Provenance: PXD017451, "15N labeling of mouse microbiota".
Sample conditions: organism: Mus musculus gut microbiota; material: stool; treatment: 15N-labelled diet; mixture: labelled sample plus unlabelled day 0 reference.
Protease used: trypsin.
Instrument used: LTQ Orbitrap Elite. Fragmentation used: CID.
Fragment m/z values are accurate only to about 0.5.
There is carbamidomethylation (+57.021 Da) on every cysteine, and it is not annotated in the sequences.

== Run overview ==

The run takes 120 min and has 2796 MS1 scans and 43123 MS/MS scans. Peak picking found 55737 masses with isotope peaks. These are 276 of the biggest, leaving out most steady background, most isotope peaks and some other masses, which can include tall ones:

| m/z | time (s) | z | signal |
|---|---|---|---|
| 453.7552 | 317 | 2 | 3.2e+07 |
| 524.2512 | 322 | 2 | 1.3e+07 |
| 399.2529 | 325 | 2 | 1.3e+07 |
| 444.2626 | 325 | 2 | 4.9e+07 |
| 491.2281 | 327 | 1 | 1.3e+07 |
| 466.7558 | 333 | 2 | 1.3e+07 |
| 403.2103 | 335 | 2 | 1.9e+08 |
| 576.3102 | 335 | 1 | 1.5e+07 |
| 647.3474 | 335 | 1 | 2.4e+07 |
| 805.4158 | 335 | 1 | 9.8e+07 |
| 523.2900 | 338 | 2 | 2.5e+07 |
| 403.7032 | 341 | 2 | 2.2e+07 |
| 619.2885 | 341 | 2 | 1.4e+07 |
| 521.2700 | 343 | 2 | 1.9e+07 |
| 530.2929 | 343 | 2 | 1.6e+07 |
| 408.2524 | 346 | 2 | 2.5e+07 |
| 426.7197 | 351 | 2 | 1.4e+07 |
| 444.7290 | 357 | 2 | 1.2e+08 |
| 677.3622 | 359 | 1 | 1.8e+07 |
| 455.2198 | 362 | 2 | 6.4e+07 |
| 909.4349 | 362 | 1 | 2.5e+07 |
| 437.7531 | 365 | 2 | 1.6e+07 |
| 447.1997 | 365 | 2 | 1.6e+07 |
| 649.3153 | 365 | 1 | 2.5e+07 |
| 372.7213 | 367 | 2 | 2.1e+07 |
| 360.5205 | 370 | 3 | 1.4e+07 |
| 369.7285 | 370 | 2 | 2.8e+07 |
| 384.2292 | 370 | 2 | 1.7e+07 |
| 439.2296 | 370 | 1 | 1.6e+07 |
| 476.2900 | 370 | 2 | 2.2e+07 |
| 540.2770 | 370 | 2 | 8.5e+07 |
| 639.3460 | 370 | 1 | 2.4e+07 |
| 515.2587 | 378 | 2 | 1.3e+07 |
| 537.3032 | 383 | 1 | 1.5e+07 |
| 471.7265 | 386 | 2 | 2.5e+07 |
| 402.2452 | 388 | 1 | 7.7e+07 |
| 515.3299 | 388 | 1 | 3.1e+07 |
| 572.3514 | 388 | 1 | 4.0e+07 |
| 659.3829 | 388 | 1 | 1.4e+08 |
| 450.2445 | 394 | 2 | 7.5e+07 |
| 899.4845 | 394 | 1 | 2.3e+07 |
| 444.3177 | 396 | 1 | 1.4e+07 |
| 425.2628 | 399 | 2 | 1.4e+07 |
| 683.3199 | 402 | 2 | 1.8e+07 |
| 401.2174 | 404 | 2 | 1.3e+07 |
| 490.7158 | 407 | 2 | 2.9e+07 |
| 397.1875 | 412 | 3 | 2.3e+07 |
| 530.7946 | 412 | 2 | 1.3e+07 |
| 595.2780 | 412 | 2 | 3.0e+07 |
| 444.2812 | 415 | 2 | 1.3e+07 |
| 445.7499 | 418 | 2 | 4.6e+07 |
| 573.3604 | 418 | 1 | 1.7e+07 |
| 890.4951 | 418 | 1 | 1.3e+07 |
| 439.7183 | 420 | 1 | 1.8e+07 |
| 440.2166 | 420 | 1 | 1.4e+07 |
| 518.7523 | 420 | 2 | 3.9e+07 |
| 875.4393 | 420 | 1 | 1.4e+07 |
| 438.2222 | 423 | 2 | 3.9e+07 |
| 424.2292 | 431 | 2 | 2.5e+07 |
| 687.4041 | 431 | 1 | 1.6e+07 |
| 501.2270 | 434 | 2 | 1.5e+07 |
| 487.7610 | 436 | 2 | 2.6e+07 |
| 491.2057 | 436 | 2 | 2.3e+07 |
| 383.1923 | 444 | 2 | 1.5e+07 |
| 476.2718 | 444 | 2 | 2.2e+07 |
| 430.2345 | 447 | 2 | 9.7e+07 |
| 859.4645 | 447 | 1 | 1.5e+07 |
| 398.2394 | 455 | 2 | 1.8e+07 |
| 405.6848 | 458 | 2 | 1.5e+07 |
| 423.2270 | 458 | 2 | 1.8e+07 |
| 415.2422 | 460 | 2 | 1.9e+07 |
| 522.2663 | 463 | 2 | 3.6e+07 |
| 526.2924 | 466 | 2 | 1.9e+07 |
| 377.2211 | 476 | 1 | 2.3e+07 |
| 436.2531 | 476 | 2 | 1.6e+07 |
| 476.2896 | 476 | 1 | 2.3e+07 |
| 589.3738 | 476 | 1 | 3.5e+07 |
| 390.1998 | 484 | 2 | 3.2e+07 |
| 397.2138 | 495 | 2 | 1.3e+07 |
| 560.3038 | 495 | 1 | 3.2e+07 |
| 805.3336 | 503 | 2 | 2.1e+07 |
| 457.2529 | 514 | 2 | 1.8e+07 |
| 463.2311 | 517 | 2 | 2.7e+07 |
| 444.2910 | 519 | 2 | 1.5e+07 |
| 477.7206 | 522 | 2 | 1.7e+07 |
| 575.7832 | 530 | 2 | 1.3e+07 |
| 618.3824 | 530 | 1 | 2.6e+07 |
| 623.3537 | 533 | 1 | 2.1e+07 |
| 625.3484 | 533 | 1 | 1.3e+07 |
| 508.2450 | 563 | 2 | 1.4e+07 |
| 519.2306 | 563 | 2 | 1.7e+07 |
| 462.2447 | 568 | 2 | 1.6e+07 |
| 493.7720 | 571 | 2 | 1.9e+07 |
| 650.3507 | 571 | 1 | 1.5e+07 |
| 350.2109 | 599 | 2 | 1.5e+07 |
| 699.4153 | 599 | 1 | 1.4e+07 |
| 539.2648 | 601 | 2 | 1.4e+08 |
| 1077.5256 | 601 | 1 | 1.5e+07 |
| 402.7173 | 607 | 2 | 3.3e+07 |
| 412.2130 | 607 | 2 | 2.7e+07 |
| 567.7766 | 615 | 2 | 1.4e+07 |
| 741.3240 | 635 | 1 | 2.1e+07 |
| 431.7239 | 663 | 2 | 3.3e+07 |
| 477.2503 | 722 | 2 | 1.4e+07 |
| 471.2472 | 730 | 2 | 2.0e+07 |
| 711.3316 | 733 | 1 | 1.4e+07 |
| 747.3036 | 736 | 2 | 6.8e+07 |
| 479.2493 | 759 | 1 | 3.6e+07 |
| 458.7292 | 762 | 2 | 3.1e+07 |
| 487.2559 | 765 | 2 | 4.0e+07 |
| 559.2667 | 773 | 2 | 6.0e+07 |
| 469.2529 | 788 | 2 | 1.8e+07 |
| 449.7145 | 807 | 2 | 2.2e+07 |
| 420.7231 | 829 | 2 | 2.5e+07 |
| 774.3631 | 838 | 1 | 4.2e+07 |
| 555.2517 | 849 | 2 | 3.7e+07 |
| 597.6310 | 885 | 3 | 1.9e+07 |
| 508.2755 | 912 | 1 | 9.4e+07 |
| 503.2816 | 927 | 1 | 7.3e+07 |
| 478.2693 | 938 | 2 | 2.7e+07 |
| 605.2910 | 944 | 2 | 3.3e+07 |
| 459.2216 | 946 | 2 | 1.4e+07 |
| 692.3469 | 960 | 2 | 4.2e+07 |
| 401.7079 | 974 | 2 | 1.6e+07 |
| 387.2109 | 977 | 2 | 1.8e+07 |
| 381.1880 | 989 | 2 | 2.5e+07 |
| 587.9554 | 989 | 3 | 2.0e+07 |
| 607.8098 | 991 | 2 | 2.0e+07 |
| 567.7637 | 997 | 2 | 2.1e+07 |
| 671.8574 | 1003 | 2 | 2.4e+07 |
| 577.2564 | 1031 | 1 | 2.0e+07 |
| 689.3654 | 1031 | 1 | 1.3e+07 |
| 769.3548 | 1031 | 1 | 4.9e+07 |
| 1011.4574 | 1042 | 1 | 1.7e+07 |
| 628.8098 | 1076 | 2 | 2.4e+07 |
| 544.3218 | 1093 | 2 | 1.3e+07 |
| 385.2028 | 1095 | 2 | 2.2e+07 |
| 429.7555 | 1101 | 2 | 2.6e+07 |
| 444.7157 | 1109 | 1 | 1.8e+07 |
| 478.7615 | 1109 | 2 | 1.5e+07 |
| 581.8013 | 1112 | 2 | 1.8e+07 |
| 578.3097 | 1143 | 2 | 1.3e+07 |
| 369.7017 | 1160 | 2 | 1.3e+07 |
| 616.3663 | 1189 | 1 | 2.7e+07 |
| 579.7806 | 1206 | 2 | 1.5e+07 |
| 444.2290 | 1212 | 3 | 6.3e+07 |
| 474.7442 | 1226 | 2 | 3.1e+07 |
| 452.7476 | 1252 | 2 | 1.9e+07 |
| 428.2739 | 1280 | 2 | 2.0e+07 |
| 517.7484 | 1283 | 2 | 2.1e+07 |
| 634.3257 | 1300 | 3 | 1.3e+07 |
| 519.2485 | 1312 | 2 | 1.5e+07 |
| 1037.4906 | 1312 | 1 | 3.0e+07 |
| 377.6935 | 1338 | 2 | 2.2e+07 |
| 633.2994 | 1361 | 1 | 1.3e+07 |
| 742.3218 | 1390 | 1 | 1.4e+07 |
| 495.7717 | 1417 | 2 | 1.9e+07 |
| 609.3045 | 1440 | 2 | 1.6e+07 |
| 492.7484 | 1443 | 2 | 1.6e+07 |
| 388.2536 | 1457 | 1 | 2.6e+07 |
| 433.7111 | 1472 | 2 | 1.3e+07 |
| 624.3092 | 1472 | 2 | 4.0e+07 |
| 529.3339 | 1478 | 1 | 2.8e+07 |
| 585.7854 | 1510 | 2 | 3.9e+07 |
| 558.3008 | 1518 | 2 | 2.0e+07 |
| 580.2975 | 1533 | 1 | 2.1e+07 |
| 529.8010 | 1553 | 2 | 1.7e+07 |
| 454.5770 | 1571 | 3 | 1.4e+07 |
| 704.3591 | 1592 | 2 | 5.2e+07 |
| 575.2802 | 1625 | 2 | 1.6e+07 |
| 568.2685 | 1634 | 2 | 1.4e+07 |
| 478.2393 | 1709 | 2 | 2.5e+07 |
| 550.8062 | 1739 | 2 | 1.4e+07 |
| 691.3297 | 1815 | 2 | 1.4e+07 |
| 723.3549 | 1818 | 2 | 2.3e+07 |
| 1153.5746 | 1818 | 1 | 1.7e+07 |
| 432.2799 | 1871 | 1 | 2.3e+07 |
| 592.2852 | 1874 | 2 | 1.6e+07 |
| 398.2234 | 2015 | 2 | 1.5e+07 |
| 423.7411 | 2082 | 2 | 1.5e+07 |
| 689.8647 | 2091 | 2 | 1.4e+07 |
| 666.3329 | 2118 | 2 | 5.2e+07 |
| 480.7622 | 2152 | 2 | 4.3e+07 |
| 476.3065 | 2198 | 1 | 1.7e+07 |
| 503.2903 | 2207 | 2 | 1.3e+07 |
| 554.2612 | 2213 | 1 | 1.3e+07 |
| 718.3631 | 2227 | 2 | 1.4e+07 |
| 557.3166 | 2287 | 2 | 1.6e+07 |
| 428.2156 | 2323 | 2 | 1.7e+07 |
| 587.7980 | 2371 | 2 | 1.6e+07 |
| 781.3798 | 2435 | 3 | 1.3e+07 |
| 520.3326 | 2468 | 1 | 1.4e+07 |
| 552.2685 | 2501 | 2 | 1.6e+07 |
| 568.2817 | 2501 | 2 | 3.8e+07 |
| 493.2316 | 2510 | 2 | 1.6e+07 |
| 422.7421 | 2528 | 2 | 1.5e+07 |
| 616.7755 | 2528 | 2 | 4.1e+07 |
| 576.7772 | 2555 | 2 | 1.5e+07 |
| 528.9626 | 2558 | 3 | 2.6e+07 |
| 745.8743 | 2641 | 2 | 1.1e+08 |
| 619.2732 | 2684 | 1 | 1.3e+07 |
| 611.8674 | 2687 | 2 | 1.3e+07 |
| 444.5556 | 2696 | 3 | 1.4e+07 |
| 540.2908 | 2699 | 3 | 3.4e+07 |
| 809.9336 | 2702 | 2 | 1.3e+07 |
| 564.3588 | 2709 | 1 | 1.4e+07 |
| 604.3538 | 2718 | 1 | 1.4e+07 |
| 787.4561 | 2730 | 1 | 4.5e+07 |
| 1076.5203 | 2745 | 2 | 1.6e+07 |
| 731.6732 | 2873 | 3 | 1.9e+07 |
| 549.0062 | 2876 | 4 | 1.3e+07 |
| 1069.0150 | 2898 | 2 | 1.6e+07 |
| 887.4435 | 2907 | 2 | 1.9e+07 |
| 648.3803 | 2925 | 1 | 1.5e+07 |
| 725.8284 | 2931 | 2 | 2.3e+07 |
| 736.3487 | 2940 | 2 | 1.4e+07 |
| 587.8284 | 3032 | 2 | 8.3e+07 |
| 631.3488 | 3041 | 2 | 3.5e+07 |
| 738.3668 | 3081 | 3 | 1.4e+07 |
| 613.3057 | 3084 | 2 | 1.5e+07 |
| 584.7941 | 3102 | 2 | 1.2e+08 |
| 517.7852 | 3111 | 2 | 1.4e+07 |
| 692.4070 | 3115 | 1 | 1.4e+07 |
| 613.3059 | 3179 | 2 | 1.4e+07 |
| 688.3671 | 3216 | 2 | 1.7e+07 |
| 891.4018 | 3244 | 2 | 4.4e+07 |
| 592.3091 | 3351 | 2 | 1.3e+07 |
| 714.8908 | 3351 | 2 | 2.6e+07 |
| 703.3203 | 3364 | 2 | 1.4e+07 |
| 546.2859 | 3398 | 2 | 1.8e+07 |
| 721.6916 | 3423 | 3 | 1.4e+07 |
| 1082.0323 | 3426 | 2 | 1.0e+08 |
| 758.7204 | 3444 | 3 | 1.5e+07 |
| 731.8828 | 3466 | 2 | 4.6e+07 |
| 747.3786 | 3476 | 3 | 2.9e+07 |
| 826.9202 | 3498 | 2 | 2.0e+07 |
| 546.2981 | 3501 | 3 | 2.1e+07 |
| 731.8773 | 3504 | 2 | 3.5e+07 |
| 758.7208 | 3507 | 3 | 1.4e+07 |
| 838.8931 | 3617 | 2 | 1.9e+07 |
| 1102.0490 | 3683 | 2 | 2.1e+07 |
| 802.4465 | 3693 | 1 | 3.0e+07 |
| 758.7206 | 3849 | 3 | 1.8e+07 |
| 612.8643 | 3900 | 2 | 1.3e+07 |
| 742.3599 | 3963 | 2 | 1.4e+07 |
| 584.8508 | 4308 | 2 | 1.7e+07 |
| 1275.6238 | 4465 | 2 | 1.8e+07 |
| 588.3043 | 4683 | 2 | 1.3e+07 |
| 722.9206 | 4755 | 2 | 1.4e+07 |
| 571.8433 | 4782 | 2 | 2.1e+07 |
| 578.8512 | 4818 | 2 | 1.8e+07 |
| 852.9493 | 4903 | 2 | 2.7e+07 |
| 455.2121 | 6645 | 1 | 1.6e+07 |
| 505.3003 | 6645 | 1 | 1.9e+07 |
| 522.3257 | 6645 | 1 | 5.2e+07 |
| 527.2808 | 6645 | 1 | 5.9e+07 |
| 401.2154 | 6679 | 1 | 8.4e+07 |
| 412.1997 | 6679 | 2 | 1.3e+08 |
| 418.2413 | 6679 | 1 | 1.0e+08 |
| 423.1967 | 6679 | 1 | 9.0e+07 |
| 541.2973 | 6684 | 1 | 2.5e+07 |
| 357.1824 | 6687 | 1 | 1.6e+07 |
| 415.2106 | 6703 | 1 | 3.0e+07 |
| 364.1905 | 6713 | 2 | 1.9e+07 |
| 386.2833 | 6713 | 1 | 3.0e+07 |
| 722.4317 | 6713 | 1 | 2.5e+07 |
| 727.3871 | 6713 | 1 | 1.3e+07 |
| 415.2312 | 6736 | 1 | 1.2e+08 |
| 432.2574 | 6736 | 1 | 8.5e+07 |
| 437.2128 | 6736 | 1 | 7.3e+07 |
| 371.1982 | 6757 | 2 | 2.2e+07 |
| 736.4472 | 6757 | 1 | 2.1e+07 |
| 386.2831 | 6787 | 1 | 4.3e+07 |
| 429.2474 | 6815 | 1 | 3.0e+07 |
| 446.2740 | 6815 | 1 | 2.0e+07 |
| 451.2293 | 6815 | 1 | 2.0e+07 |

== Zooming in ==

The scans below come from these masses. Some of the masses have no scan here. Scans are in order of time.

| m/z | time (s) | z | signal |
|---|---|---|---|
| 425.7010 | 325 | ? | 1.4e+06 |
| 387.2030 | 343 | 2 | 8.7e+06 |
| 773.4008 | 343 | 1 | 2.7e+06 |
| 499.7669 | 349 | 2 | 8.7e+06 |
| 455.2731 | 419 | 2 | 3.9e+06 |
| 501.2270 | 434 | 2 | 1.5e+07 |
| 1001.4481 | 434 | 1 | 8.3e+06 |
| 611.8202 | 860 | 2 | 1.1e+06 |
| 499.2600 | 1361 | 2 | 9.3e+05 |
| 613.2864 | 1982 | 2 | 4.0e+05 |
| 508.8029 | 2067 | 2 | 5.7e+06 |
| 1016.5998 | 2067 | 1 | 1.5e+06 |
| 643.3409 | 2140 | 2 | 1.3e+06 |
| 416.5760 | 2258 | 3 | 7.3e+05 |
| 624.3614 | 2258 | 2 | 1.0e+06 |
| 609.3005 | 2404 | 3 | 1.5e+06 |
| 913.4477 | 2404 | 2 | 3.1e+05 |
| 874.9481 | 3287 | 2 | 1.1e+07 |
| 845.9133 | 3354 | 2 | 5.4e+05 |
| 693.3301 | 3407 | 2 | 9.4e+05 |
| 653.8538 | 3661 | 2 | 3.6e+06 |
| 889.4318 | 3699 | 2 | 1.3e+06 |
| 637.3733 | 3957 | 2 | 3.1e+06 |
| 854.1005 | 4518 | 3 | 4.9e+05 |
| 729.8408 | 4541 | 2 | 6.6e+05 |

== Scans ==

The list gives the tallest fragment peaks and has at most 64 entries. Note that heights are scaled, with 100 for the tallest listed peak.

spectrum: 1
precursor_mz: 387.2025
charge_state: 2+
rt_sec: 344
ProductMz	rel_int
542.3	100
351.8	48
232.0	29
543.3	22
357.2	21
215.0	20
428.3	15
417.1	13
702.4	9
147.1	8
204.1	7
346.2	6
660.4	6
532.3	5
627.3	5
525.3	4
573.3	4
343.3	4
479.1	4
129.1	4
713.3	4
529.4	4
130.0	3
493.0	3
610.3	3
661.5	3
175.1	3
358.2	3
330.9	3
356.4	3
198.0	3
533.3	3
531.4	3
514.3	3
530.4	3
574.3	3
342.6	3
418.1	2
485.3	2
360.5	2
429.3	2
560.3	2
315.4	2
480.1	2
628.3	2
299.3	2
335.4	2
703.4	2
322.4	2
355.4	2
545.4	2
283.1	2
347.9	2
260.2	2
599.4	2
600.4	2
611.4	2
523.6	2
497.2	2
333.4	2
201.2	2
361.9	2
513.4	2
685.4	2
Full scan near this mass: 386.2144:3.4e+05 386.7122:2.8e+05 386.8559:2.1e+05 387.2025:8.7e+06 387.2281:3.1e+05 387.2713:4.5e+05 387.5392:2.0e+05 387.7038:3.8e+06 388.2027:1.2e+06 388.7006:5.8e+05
Fragment ions: y1 at 147.1; y2 at 260.2; y3 at 357.2; y4 at 428.3; y5 at 542.3; y6 at 702.4; y6^2 at 351.8; b2 at 232.0; b3 at 346.2; b4 at 417.1; b5 at 514.3; b6 at 627.3; y1-18 at 129.1; y5-17 at 525.3; b6-17 at 610.3; a2 at 204.1; b2-17 or y4^2 at 215.0; y3 M+1 at 358.2; b4 M+1 at 418.1; y4 M+1 at 429.3; y5 M+1 at 543.3; b6 M+1 at 628.3; y6 M+1 at 703.4
Possible identities:
  ACNAPIK: 99%

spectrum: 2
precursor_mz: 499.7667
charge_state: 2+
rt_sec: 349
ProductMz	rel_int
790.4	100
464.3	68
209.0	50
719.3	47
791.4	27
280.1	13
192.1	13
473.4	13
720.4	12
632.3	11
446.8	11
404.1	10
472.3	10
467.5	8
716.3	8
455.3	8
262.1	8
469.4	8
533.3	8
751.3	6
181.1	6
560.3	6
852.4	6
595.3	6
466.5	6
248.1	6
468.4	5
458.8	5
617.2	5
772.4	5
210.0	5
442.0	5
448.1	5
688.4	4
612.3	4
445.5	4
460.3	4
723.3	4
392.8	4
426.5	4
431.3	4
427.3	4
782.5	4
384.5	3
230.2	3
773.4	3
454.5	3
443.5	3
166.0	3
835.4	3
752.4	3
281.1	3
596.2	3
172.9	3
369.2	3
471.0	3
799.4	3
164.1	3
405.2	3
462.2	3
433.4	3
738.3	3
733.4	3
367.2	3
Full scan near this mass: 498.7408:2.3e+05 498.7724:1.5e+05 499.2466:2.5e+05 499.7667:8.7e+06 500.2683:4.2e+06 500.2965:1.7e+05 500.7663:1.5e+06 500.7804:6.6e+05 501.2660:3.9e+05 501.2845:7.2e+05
Fragment ions: y2 at 248.1; y4 at 404.1; y5 at 533.3; y6 at 632.3; y7 at 719.3; y8 at 790.4; y9^2 at 464.3; b2 at 209.0; b3 at 280.1; b4 at 367.2; b6 at 595.3; b8 at 751.3; b9 at 852.4; y8-18 at 772.4; b2-17 at 192.1; b3-18 at 262.1; b5-18 at 448.1; b8-18 at 733.4; a2 at 181.1; y4 M+1 at 405.2; y7 M+1 at 720.4; b8 M+1 at 752.4; y8 M+1 at 791.4
Possible identities:
  AHASVEGVTK: 99%

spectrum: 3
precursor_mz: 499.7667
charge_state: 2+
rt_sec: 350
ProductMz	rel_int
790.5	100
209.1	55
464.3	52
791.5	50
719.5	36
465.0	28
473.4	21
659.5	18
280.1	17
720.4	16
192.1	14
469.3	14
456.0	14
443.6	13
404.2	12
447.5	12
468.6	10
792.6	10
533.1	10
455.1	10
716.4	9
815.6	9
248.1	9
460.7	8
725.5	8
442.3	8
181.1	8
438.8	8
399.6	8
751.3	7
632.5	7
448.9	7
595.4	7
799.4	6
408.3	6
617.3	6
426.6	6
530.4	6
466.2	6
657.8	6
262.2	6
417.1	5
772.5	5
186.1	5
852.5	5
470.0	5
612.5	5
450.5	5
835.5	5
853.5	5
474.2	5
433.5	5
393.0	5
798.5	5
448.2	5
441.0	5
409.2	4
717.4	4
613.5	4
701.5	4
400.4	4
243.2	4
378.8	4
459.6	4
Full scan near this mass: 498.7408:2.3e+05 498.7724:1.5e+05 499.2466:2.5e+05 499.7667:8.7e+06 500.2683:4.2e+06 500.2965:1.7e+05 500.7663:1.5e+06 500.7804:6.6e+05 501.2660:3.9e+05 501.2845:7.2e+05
The same precursor as scan 2 and at about the same time. The peaks in common include scan 2's b3, b8, b9, y2, y4, y7, y8 and y9^2.
Fragment ions: y2 at 248.1; y4 at 404.2; y7 at 719.5; y8 at 790.5; y9^2 at 464.3; b2 at 209.1; b3 at 280.1; b8 at 751.3; b9 at 852.5; y8-18 at 772.5; b2-17 at 192.1; b3-18 at 262.2; b5-18 at 448.2; a2 at 181.1; y7 M+1 at 720.4; y8 M+1 at 791.5
Possible identities:
  AHASVEGVTK: 99%

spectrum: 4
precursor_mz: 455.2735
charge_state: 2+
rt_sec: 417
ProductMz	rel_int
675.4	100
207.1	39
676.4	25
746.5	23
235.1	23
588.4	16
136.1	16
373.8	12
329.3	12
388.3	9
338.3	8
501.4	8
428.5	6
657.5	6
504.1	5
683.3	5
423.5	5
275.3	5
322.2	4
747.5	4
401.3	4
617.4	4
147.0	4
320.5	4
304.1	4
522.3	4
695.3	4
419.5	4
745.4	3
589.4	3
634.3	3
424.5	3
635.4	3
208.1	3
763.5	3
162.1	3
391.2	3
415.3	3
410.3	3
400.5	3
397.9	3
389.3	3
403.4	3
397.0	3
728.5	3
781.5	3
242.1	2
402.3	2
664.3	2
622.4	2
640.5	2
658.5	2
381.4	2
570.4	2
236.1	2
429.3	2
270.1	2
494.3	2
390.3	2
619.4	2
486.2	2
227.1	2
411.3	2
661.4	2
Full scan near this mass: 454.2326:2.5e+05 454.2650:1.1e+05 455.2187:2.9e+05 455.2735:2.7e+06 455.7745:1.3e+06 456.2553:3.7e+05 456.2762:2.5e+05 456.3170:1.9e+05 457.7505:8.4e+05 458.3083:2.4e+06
Fragment ions: y1 at 147.0; y2 at 275.3; y3 at 388.3; y4 at 501.4; y5 at 588.4; y6 at 675.4; y6^2 at 338.3; y7 at 746.5; y7^2 at 373.8; b2 at 235.1; b3 at 322.2; b5 at 522.3; b6 at 635.4; b7 at 763.5; y5-18 at 570.4; y6-18 at 657.5; y6-18^2 at 329.3; y7-18 at 728.5; b3-18 at 304.1; b4-18 at 391.2; b6-18 at 617.4; b7-18 at 745.4; a2 at 207.1; a5 at 494.3; y3 M+1 at 389.3; y5 M+1 at 589.4; y6-18 M+1 at 658.5; y6 M+1 at 676.4; y7 M+1 at 747.5
Possible identities:
  YASSLIKK: 99%

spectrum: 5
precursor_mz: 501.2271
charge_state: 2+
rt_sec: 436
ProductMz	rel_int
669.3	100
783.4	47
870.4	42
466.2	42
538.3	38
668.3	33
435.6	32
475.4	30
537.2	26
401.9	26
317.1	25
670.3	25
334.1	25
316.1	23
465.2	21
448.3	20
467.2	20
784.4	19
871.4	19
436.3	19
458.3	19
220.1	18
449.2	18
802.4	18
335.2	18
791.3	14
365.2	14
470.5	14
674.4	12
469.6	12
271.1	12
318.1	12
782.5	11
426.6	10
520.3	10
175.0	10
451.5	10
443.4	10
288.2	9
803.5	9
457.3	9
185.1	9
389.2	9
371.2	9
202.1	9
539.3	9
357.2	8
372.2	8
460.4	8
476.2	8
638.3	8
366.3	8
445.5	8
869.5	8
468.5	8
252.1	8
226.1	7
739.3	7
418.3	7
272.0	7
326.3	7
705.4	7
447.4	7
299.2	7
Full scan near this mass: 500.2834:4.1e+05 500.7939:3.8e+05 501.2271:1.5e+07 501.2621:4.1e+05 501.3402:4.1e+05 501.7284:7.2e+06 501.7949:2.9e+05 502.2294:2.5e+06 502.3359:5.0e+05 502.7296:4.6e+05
Fragment ions: y2 at 220.1; y3 at 334.1; y4 at 465.2; b2 at 252.1; b3 at 365.2; b4 at 466.2; b5 at 537.2; b6 at 668.3; b8 at 869.5; y2-18 at 202.1; y3-18 at 316.1; y3-17 at 317.1; b5-17 at 520.3
Possible identities:
  HNLTAMNSN: 99%

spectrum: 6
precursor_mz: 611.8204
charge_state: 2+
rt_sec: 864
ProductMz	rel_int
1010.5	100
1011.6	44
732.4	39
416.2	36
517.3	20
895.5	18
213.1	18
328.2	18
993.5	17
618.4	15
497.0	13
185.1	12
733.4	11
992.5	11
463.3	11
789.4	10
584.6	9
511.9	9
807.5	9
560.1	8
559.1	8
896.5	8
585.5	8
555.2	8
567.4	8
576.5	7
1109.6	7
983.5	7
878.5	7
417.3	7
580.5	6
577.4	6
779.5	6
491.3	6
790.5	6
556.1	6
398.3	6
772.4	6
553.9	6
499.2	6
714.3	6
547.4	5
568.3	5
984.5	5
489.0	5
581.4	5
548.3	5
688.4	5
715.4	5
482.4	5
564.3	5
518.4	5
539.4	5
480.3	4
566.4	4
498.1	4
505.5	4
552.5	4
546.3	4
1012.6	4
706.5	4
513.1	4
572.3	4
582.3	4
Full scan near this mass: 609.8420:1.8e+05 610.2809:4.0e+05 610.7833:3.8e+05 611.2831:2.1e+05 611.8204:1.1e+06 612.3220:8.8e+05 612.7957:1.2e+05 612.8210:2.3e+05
Fragment ions: y4 at 517.3; y6 at 732.4; y7 at 895.5; y8 at 1010.5; y9 at 1109.6; b2 at 213.1; b3 at 328.2; b4 at 491.3; b6 at 706.5; y7-17 at 878.5; y8-18 at 992.5; y8-17 at 993.5; y8-18^2 at 497.0; b6-18 at 688.4; a2 at 185.1; a4 at 463.3; y4 M+1 at 518.4; y6 M+1 at 733.4; y7 M+1 at 896.5; y8 M+1 at 1011.6
Possible identities:
  LVDYQSQLEK: 85%

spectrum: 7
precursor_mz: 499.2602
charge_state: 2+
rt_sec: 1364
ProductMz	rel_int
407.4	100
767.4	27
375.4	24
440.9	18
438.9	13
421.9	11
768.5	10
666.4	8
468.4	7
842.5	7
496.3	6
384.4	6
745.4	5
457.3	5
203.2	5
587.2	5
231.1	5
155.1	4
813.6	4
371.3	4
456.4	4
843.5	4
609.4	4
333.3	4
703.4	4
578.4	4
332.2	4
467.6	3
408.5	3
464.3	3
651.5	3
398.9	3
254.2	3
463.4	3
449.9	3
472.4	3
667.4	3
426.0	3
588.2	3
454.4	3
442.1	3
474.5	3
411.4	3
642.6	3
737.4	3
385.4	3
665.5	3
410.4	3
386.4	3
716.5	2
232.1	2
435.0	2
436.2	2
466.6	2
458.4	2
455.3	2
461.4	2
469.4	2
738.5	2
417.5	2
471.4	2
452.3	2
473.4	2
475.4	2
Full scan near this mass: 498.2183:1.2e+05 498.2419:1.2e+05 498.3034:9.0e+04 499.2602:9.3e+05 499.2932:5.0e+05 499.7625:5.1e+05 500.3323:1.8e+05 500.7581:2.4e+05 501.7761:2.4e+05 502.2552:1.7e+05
Fragment ions: y3 at 333.3; y4 at 496.3; y5 at 609.4; y6 at 666.4; y7 at 767.4; b2 at 231.1; b3 at 332.2; b6 at 665.5; y7-18^2 at 375.4; y8-18^2 at 440.9; b4-18 at 371.3; a2 at 203.2; y6 M+1 at 667.4; y7 M+1 at 768.5
Possible identities:
  VMTGIYTGR: 99%

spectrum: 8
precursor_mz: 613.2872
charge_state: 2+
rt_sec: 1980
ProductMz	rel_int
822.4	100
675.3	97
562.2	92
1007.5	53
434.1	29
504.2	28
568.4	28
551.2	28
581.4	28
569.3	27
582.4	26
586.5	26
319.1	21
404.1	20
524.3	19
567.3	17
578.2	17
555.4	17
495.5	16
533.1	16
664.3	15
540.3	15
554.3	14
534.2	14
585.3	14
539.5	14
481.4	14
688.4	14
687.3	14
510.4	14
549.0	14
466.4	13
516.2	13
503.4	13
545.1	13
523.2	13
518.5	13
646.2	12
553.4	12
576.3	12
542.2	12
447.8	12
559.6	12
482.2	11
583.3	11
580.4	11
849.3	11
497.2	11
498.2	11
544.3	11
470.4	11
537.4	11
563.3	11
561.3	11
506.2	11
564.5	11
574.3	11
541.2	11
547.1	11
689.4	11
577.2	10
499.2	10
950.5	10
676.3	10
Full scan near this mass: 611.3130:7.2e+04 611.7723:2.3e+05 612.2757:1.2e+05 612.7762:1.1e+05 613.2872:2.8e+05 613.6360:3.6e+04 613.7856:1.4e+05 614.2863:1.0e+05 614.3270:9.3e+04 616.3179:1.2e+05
Fragment ions: y3 at 319.1; y4 at 434.1; y5 at 562.2; y6 at 675.3; y7 at 822.4; y8 at 950.5; y9 at 1007.5; y9^2 at 504.2; b4 at 404.1; b5 at 551.2; b6 at 664.3; y5-17 at 545.1; y5 M+1 at 563.3; y6 M+1 at 676.3
Possible identities:
  SMGQFIQDGSR: 99%

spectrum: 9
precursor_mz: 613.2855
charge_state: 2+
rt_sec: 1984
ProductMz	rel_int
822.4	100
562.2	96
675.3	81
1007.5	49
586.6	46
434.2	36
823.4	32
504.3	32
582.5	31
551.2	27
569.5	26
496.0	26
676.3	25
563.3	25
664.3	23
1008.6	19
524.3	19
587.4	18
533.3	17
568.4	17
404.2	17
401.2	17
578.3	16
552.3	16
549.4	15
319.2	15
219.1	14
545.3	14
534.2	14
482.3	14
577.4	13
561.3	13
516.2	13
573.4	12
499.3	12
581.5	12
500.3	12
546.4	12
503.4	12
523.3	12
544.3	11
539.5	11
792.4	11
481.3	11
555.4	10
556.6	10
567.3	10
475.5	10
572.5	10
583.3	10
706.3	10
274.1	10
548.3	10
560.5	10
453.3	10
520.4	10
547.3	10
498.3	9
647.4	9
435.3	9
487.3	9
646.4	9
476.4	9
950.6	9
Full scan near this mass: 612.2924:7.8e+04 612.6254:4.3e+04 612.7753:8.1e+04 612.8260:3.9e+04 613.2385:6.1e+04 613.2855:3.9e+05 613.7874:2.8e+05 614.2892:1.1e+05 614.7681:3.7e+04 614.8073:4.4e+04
The same precursor as scan 8 and at about the same time. Shared peaks include that scan's y3, y4, y5, y6, y7, y8, y9 and y9^2.
Fragment ions: y3 at 319.2; y4 at 434.2; y5 at 562.2; y6 at 675.3; y7 at 822.4; y8 at 950.6; y9 at 1007.5; y9^2 at 504.3; b2 at 219.1; b4 at 404.2; b5 at 551.2; b6 at 664.3; b7 at 792.4; b5-18 at 533.3; b6-18 at 646.4; y4 M+1 at 435.3; y5 M+1 at 563.3; y6 M+1 at 676.3; y7 M+1 at 823.4; y9 M+1 at 1008.6
Possible identities:
  SMGQFIQDGSR: 99%

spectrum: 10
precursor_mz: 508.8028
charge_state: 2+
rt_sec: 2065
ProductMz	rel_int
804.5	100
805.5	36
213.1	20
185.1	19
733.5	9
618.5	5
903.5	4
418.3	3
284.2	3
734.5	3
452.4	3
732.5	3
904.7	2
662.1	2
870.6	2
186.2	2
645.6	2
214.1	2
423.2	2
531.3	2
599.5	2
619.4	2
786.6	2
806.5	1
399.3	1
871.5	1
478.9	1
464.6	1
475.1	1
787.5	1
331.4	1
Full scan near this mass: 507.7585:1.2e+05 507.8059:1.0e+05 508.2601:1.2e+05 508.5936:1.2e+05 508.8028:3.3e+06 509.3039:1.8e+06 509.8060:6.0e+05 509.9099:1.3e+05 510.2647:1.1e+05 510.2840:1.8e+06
Fragment ions: y4 at 418.3; y6 at 618.5; y7 at 733.5; y8 at 804.5; y9 at 903.5; y9^2 at 452.4; b2 at 213.1; b3 at 284.2; b4 at 399.3; b9 at 870.6; a2 at 185.1; y6 M+1 at 619.4; y7 M+1 at 734.5; y8 M+1 at 805.5; b9 M+1 at 871.5; y9 M+1 at 904.7
Possible identities:
  IVADSLSAIK: 99%

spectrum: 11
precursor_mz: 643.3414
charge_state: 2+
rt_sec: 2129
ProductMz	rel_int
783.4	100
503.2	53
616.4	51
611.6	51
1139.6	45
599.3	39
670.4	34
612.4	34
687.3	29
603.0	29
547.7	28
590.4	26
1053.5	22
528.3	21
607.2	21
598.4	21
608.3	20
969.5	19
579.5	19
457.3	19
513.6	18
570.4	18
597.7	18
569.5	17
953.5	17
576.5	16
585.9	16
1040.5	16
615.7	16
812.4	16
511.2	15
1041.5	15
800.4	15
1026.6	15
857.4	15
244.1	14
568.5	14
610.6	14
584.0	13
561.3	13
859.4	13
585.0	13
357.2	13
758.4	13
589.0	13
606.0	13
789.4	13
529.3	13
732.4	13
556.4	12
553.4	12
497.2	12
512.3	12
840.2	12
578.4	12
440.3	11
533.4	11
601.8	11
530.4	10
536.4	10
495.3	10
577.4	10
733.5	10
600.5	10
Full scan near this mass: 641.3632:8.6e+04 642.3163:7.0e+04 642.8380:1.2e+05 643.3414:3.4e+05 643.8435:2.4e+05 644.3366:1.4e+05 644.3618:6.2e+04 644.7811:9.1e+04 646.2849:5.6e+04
Fragment ions: y5 at 503.2; y6 at 616.4; y7 at 687.3; y8 at 758.4; b5 at 457.3; b6 at 528.3; b7 at 599.3; b8 at 670.4; b9 at 783.4; b11 at 969.5; b12 at 1026.6; b13 at 1139.6; y6-18 at 598.4; b5-17 at 440.3; b6-17 at 511.2; y9-17 or a10 at 812.4
Possible identities:
  KAADAAAAIGEGLQ: 99%

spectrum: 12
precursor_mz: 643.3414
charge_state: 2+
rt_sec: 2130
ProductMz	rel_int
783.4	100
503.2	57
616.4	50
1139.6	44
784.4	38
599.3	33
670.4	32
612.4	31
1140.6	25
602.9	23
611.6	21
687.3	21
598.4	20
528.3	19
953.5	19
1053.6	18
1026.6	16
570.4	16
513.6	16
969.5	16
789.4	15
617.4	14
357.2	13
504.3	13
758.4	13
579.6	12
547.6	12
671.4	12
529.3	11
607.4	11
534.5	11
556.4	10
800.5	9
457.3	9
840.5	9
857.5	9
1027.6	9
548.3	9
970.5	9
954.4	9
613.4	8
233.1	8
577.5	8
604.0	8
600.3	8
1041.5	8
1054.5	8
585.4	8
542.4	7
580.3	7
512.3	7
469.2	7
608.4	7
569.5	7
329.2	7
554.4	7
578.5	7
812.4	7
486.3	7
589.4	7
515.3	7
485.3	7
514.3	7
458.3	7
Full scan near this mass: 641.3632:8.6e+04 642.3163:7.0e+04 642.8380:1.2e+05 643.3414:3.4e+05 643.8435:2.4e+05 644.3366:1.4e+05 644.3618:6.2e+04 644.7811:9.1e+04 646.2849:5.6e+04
The same precursor as scan 11 and at about the same time. Recurring here: scan 11's b9, b11, b12, b13, y5, y6, y7 and y8.
Fragment ions: y5 at 503.2; y6 at 616.4; y7 at 687.3; y8 at 758.4; b5 at 457.3; b6 at 528.3; b7 at 599.3; b8 at 670.4; b9 at 783.4; b10 at 840.5; b11 at 969.5; b12 at 1026.6; b13 at 1139.6; y5-17 at 486.3; y6-18 at 598.4; y5 M+1 at 504.3; b7 M+1 at 600.3; y6 M+1 at 617.4; b8 M+1 at 671.4; b9 M+1 at 784.4; b11 M+1 at 970.5; b12 M+1 at 1027.6
Possible identities:
  KAADAAAAIGEGLQ: 99%

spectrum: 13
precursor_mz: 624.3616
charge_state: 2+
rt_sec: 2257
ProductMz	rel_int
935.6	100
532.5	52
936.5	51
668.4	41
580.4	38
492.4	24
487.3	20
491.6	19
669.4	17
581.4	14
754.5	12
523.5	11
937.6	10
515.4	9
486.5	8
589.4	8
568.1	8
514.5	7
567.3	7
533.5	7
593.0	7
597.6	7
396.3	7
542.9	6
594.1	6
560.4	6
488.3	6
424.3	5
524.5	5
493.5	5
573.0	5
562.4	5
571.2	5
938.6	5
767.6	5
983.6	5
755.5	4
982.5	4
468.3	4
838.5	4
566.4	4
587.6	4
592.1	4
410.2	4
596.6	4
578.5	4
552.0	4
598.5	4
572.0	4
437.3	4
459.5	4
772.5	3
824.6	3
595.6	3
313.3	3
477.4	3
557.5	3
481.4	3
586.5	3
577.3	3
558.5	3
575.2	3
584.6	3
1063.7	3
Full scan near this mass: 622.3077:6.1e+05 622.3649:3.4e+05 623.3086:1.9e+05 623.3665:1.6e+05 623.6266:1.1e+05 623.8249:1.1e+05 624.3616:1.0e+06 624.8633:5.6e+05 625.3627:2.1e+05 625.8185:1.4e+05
Fragment ions: y4 at 424.3; y5 at 571.2; y6 at 668.4; y7 at 767.6; y8 at 838.5; y9 at 935.6; y10 at 1063.7; y10^2 at 532.5; b3 at 313.3; b4 at 410.2; b5 at 481.4; b6 at 580.4; b8 at 824.6; b6-18 at 562.4; b6 M+1 at 581.4; y6 M+1 at 669.4; y9 M+1 at 936.5
Possible identities:
  LAKPAVPFGGKY: 99%

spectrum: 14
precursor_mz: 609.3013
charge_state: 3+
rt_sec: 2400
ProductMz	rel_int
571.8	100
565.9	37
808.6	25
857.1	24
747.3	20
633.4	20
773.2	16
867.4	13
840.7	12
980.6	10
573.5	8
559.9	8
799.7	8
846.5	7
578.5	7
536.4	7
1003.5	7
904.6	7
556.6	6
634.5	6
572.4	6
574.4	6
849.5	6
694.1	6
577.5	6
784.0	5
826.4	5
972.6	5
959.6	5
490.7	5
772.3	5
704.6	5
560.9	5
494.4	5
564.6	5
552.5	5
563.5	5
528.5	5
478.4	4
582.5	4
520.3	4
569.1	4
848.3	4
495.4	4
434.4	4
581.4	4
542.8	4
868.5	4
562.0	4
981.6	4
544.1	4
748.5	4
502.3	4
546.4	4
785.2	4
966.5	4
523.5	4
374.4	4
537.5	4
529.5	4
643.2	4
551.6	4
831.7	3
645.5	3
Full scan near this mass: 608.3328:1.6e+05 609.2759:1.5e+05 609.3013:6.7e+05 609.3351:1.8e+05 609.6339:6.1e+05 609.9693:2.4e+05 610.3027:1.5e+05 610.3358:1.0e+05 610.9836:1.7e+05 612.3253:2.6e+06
Fragment ions: y4 at 536.4; y5 at 633.4; y6 at 747.3; y7 at 846.5; y8 at 959.6; y13^2 at 773.2; y14^2 at 808.6; y15^2 at 857.1; y15^3 at 571.8; b8 at 867.4; b9 at 980.6; b15^2 at 840.7; y15-18^3 at 565.9; y5 M+1 at 634.5; y6 M+1 at 748.5; b8 M+1 at 868.5; b9 M+1 at 981.6
Possible identities:
  IPAGTTYYLVNPHDHQ: 99%

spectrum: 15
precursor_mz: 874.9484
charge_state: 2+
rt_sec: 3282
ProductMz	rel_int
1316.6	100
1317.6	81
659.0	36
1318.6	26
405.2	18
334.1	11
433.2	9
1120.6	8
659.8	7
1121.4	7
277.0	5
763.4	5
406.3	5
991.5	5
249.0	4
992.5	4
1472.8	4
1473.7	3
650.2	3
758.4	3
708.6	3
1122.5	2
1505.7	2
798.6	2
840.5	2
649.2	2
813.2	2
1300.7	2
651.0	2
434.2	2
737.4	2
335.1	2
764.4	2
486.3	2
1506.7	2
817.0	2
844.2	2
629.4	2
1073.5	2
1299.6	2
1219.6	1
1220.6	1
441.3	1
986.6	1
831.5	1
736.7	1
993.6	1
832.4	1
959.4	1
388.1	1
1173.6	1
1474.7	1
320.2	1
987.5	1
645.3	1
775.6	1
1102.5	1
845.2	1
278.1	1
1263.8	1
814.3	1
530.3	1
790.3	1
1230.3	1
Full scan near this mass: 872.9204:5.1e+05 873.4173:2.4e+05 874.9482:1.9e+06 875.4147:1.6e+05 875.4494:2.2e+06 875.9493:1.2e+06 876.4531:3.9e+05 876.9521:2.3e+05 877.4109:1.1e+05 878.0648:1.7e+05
Fragment ions: y4 at 486.3; y6 at 763.4; y8 at 991.5; y9 at 1120.6; y11 at 1316.6; y11^2 at 659.0; y12^2 at 708.6; y13 at 1472.8; b2 at 277.0; b3 at 334.1; b4 at 433.2; b7 at 758.4; b13 at 1505.7; a2 at 249.0; a4 at 405.2; b4 M+1 at 434.2; y6 M+1 at 764.4; y8 M+1 at 992.5; y9 M+1 at 1121.4; y11 M+1 at 1317.6; y13 M+1 at 1473.7; b13 M+1 at 1506.7
Possible identities:
  YIGVPVEDLNYNQPK: 99%

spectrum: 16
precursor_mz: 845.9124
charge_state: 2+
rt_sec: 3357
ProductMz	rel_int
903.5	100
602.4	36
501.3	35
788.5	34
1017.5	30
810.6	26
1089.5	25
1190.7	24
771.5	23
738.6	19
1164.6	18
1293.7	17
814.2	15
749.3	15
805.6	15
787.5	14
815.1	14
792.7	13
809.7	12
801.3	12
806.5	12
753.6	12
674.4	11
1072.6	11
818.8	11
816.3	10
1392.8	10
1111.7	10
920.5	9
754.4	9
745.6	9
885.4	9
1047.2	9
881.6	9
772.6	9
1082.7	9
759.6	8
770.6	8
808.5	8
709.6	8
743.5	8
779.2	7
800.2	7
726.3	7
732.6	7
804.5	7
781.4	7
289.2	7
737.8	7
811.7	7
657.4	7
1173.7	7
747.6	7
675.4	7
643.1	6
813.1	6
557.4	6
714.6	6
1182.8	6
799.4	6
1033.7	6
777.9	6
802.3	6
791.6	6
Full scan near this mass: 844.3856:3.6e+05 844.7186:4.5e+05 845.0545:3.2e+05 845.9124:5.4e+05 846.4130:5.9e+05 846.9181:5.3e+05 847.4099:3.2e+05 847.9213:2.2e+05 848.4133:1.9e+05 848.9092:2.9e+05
Fragment ions: y2 at 289.2; y4 at 501.3; y5 at 602.4; y8 at 903.5; y9 at 1017.5; y10 at 1164.6; y11 at 1293.7; y12 at 1392.8; y13^2 at 753.6; y14^2 at 810.6; b6 at 674.4; b7 at 788.5; b8 at 885.4; b10 at 1089.5; b11 at 1190.7; b6-17 at 657.4; b7-18 at 770.6; b7-17 at 771.5; b10-17 at 1072.6; b11-17 at 1173.7; b7-17 M+1 at 772.6
Possible identities:
  ANIVEFNPGFTPN[Deamidated]NR: 75%
  ANIVEFNPGFTPNN[Deamidated]R: 20%
Too few site-determining ions to place the modification firmly.

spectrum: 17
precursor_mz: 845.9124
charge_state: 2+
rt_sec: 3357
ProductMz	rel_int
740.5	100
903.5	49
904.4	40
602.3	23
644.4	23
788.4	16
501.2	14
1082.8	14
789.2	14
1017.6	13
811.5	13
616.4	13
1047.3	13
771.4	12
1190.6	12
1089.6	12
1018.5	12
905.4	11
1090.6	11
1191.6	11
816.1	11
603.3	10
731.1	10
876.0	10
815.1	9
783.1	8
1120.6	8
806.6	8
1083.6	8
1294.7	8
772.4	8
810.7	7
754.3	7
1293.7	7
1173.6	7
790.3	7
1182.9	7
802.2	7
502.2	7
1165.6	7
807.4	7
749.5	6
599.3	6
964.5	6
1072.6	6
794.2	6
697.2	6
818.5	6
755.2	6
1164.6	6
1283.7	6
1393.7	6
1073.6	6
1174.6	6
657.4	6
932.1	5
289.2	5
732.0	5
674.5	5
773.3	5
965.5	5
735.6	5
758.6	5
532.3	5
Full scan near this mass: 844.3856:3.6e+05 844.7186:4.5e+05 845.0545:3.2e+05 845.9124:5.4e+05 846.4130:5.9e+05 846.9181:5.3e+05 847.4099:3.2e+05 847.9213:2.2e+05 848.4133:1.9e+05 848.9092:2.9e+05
Fragment ions: y2 at 289.2; y4 at 501.2; y5 at 602.3; y6 at 749.5; y7 at 806.6; y8 at 903.5; y9 at 1017.6; y10 at 1164.6; y11 at 1293.7; b6 at 674.5; b7 at 788.4; b10 at 1089.6; b11 at 1190.6; b6-17 at 657.4; b7-17 at 771.4; b10-17 at 1072.6; b11-17 at 1173.6; y5 M+1 at 603.3; b7-17 M+1 at 772.4; b11-17 M+1 at 1174.6; b11 M+1 at 1191.6
Possible identities:
  ANIVEFNPGFTPN[Deamidated]NR: 75%
  ANIVEFNPGFTPNN[Deamidated]R: 20%
Too few site-determining ions to place the modification firmly.

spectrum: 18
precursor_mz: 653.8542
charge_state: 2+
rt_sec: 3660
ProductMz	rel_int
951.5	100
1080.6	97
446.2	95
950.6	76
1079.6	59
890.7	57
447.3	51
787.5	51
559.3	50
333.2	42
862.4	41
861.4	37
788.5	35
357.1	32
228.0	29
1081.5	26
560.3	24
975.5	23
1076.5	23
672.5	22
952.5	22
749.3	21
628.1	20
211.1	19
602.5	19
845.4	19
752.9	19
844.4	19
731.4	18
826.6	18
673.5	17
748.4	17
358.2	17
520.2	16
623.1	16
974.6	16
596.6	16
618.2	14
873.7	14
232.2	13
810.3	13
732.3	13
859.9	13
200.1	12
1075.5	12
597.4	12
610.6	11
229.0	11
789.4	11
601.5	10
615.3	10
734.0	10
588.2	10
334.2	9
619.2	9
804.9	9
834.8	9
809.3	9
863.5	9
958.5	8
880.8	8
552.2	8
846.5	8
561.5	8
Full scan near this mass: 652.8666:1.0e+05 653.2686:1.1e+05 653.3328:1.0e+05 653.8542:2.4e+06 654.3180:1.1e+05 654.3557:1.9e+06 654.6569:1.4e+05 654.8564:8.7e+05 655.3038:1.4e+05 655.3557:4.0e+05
Fragment ions: y2 at 232.2; y3 at 333.2; y4 at 446.2; y5 at 559.3; y6 at 672.5; y7 at 787.5; y8 at 950.6; y9 at 1079.6; b2 at 228.0; b3 at 357.1; b4 at 520.2; b6 at 748.4; b7 at 861.4; b8 at 974.6; b9 at 1075.5; b2-17 at 211.1; b5-17 at 618.2; b6-17 at 731.4; b7-17 at 844.4; a2 at 200.1; y5 M+1 at 560.3
Possible identities:
  NLEYDLIITGR: 99%

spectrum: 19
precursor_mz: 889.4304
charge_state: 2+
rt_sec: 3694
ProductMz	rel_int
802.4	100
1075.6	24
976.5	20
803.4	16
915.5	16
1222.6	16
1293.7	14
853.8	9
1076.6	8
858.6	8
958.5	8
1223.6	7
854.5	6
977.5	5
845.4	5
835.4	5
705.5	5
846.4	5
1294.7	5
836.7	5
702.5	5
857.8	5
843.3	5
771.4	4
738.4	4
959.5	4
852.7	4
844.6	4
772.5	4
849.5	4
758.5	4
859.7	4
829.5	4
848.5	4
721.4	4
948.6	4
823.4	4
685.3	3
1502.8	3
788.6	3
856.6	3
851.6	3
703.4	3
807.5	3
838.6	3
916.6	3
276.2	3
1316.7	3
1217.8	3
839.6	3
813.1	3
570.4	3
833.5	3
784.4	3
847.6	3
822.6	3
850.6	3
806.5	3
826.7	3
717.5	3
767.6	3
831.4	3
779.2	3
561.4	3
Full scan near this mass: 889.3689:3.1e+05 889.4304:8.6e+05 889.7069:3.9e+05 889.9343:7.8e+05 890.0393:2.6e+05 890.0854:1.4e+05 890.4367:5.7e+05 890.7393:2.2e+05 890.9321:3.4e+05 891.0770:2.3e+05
Fragment ions: y2 at 276.2; y5 at 561.4; y7 at 705.5; y8 at 802.4; y9 at 915.5; y10 at 1075.6; y11 at 1222.6; y12 at 1293.7; b7 at 703.4; b9 at 976.5; b13 at 1316.7; b15 at 1502.8; y8-18 at 784.4; b7-18 at 685.3; b8-18 at 845.4; b9-18 at 958.5; a8 at 835.4; y8 M+1 at 803.4; y9 M+1 at 916.6; b9 M+1 at 977.5; y10 M+1 at 1076.6; y11 M+1 at 1223.6; y12 M+1 at 1294.7
Possible identities:
  GEGLQAFCIPGSVADTR: 99%

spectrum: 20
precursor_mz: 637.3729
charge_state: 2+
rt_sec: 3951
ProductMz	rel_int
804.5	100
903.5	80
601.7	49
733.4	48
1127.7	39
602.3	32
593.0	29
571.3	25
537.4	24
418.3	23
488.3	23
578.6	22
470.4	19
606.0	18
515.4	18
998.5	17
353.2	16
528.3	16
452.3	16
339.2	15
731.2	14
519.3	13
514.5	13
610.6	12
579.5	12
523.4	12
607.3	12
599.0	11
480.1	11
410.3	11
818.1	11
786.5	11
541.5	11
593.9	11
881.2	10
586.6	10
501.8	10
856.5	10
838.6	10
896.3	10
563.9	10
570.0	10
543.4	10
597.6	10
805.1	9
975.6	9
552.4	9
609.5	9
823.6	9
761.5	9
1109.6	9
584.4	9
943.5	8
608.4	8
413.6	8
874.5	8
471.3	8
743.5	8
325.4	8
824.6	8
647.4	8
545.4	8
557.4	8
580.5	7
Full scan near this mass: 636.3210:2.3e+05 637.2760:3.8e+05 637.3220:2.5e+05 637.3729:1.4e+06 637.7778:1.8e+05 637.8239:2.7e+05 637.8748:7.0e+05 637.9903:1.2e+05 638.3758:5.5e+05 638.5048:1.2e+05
Compared with scan 10, this peptide measures about 257.14 Da heavier. Recurring here: scan 10's y4, y7, y8 and y9. Moved by the same mass: that scan's b2 to 470.4 (b5 here), b3 to 541.5 (b6 here), b9 to 1127.7 (b12 here).
Fragment ions: y4 at 418.3; y7 at 733.4; y8 at 804.5; y9 at 903.5; y11^2 at 552.4; b5 at 470.4; b6 at 541.5; b8 at 743.5; b9 at 856.5; b10 at 943.5; b12 at 1127.7; y8-18 at 786.5; b4-18 at 353.2; b5-18 at 452.3; b6-18 at 523.4; b12-18 at 1109.6; b5 M+1 at 471.3
Possible identities:
  GLSIVADSLSAIK: 99%

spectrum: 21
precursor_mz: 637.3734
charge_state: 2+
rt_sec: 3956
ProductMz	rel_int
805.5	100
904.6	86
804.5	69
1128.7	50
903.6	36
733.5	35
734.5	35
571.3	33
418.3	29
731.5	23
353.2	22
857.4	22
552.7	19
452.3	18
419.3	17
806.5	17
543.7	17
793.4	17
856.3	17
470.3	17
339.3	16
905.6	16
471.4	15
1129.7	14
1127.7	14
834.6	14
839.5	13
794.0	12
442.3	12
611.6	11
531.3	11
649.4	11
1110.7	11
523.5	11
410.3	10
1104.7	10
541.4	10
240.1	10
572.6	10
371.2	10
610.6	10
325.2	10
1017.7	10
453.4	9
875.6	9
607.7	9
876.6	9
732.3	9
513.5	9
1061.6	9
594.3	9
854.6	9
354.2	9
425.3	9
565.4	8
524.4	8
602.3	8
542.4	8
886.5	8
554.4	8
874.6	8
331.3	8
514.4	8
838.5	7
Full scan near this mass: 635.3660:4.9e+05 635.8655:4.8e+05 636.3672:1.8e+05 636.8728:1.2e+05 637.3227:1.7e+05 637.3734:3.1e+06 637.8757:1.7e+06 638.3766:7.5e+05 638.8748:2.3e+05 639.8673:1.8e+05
The same precursor as scan 20 and at about the same time. The peaks in common include that scan's b5, b6, b12, y4, y7, y8 and y9.
Fragment ions: y3 at 331.3; y4 at 418.3; y5 at 531.3; y7 at 733.5; y8 at 804.5; y9 at 903.6; b4 at 371.2; b5 at 470.3; b6 at 541.4; b12 at 1127.7; y9-17 at 886.5; b3-18 at 240.1; b4-18 at 353.2; b5-18 at 452.3; b9-18 at 838.5; a5 at 442.3
Possible identities:
  GLSIVADSLSAIK: 99%

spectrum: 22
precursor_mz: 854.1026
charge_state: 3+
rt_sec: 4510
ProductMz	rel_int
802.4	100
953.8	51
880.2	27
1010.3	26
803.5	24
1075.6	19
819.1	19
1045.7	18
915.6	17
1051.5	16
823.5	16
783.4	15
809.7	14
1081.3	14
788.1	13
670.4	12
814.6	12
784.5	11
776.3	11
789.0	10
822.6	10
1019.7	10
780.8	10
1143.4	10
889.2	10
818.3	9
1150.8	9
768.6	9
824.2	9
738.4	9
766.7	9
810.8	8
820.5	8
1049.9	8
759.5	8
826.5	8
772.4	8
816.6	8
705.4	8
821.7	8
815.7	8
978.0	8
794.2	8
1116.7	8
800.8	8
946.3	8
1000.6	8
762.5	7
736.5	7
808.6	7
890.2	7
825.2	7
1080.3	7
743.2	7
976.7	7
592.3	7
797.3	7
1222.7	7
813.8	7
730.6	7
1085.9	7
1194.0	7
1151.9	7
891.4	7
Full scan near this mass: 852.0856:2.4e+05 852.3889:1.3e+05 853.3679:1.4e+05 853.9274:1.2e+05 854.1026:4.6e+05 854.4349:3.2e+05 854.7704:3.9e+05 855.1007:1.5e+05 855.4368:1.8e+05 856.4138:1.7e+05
Relative to scan 19, this peptide measures about 782.44 Da heavier. The peaks in common include scan 19's y7, y8, y9, y10 and y11.
Fragment ions: y7 at 705.4; y8 at 802.4; y9 at 915.6; y10 at 1075.6; y11 at 1222.7; b8 at 670.4; b9 at 783.4; b18^2 at 880.2; b21^2 at 1000.6; b24^2 at 1143.4; b17-18^2 at 814.6; b17^2 or b10-17 at 823.5; y8 M+1 at 803.5
Possible identities:
  KAADAAAAIGEGLQAFCIPGSVADTR: 90%

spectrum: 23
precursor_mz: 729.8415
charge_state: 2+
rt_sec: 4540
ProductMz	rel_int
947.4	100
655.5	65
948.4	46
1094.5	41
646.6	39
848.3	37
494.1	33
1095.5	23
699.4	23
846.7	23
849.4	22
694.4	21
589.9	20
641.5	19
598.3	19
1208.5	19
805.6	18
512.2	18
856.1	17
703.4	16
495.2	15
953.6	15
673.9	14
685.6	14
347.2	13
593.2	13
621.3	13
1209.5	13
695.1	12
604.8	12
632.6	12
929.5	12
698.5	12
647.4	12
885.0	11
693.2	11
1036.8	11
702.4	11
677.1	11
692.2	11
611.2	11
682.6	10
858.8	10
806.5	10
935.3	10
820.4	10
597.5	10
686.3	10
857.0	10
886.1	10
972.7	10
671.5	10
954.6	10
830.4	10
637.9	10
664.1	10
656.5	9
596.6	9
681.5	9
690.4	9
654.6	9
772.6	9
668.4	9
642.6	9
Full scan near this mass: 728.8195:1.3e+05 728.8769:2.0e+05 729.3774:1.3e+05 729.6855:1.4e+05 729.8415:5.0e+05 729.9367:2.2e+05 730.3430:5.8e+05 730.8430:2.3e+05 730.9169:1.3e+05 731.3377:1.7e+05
Fragment ions: y4 at 512.2; y5 at 611.2; y8 at 953.6; b5 at 621.3; b7 at 848.3; b8 at 947.4; b9 at 1094.5; b10 at 1208.5; b11^2 at 655.5; y4-18 at 494.1; b7-18 at 830.4; b8-18 at 929.5; a5 or y5-18 at 593.2; y7-18 or a7 at 820.4; b7 M+1 at 849.4; b8 M+1 at 948.4; y8 M+1 at 954.6; b9 M+1 at 1095.5; b10 M+1 at 1209.5
Possible identities:
  FDGWDKVVFNTM: 99%

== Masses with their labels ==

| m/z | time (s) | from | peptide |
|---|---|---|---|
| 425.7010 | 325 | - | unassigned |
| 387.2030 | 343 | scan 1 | ACNAPIK |
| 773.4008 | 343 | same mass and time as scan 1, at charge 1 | ACNAPIK |
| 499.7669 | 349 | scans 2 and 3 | AHASVEGVTK |
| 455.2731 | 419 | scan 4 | YASSLIKK |
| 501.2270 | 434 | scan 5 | HNLTAMNSN |
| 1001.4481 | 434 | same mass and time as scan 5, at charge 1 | HNLTAMNSN |
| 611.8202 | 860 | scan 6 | LVDYQSQLEK |
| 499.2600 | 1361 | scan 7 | VMTGIYTGR |
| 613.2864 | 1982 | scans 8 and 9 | SMGQFIQDGSR |
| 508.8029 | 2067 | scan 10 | IVADSLSAIK |
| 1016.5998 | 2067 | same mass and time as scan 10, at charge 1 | IVADSLSAIK |
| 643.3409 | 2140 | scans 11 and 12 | KAADAAAAIGEGLQ |
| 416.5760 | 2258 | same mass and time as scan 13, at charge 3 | LAKPAVPFGGKY |
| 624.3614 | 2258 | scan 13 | LAKPAVPFGGKY |
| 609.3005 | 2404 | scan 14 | IPAGTTYYLVNPHDHQ |
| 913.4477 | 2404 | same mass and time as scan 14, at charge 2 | IPAGTTYYLVNPHDHQ |
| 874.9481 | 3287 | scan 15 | YIGVPVEDLNYNQPK |
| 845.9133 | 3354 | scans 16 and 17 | ANIVEFNPGFTPN[Deamidated]NR (site uncertain) |
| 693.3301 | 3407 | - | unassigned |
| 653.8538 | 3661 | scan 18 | NLEYDLIITGR |
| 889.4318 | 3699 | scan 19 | GEGLQAFCIPGSVADTR |
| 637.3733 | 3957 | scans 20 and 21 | GLSIVADSLSAIK |
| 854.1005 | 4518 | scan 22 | KAADAAAAIGEGLQAFCIPGSVADTR |
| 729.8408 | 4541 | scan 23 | FDGWDKVVFNTM |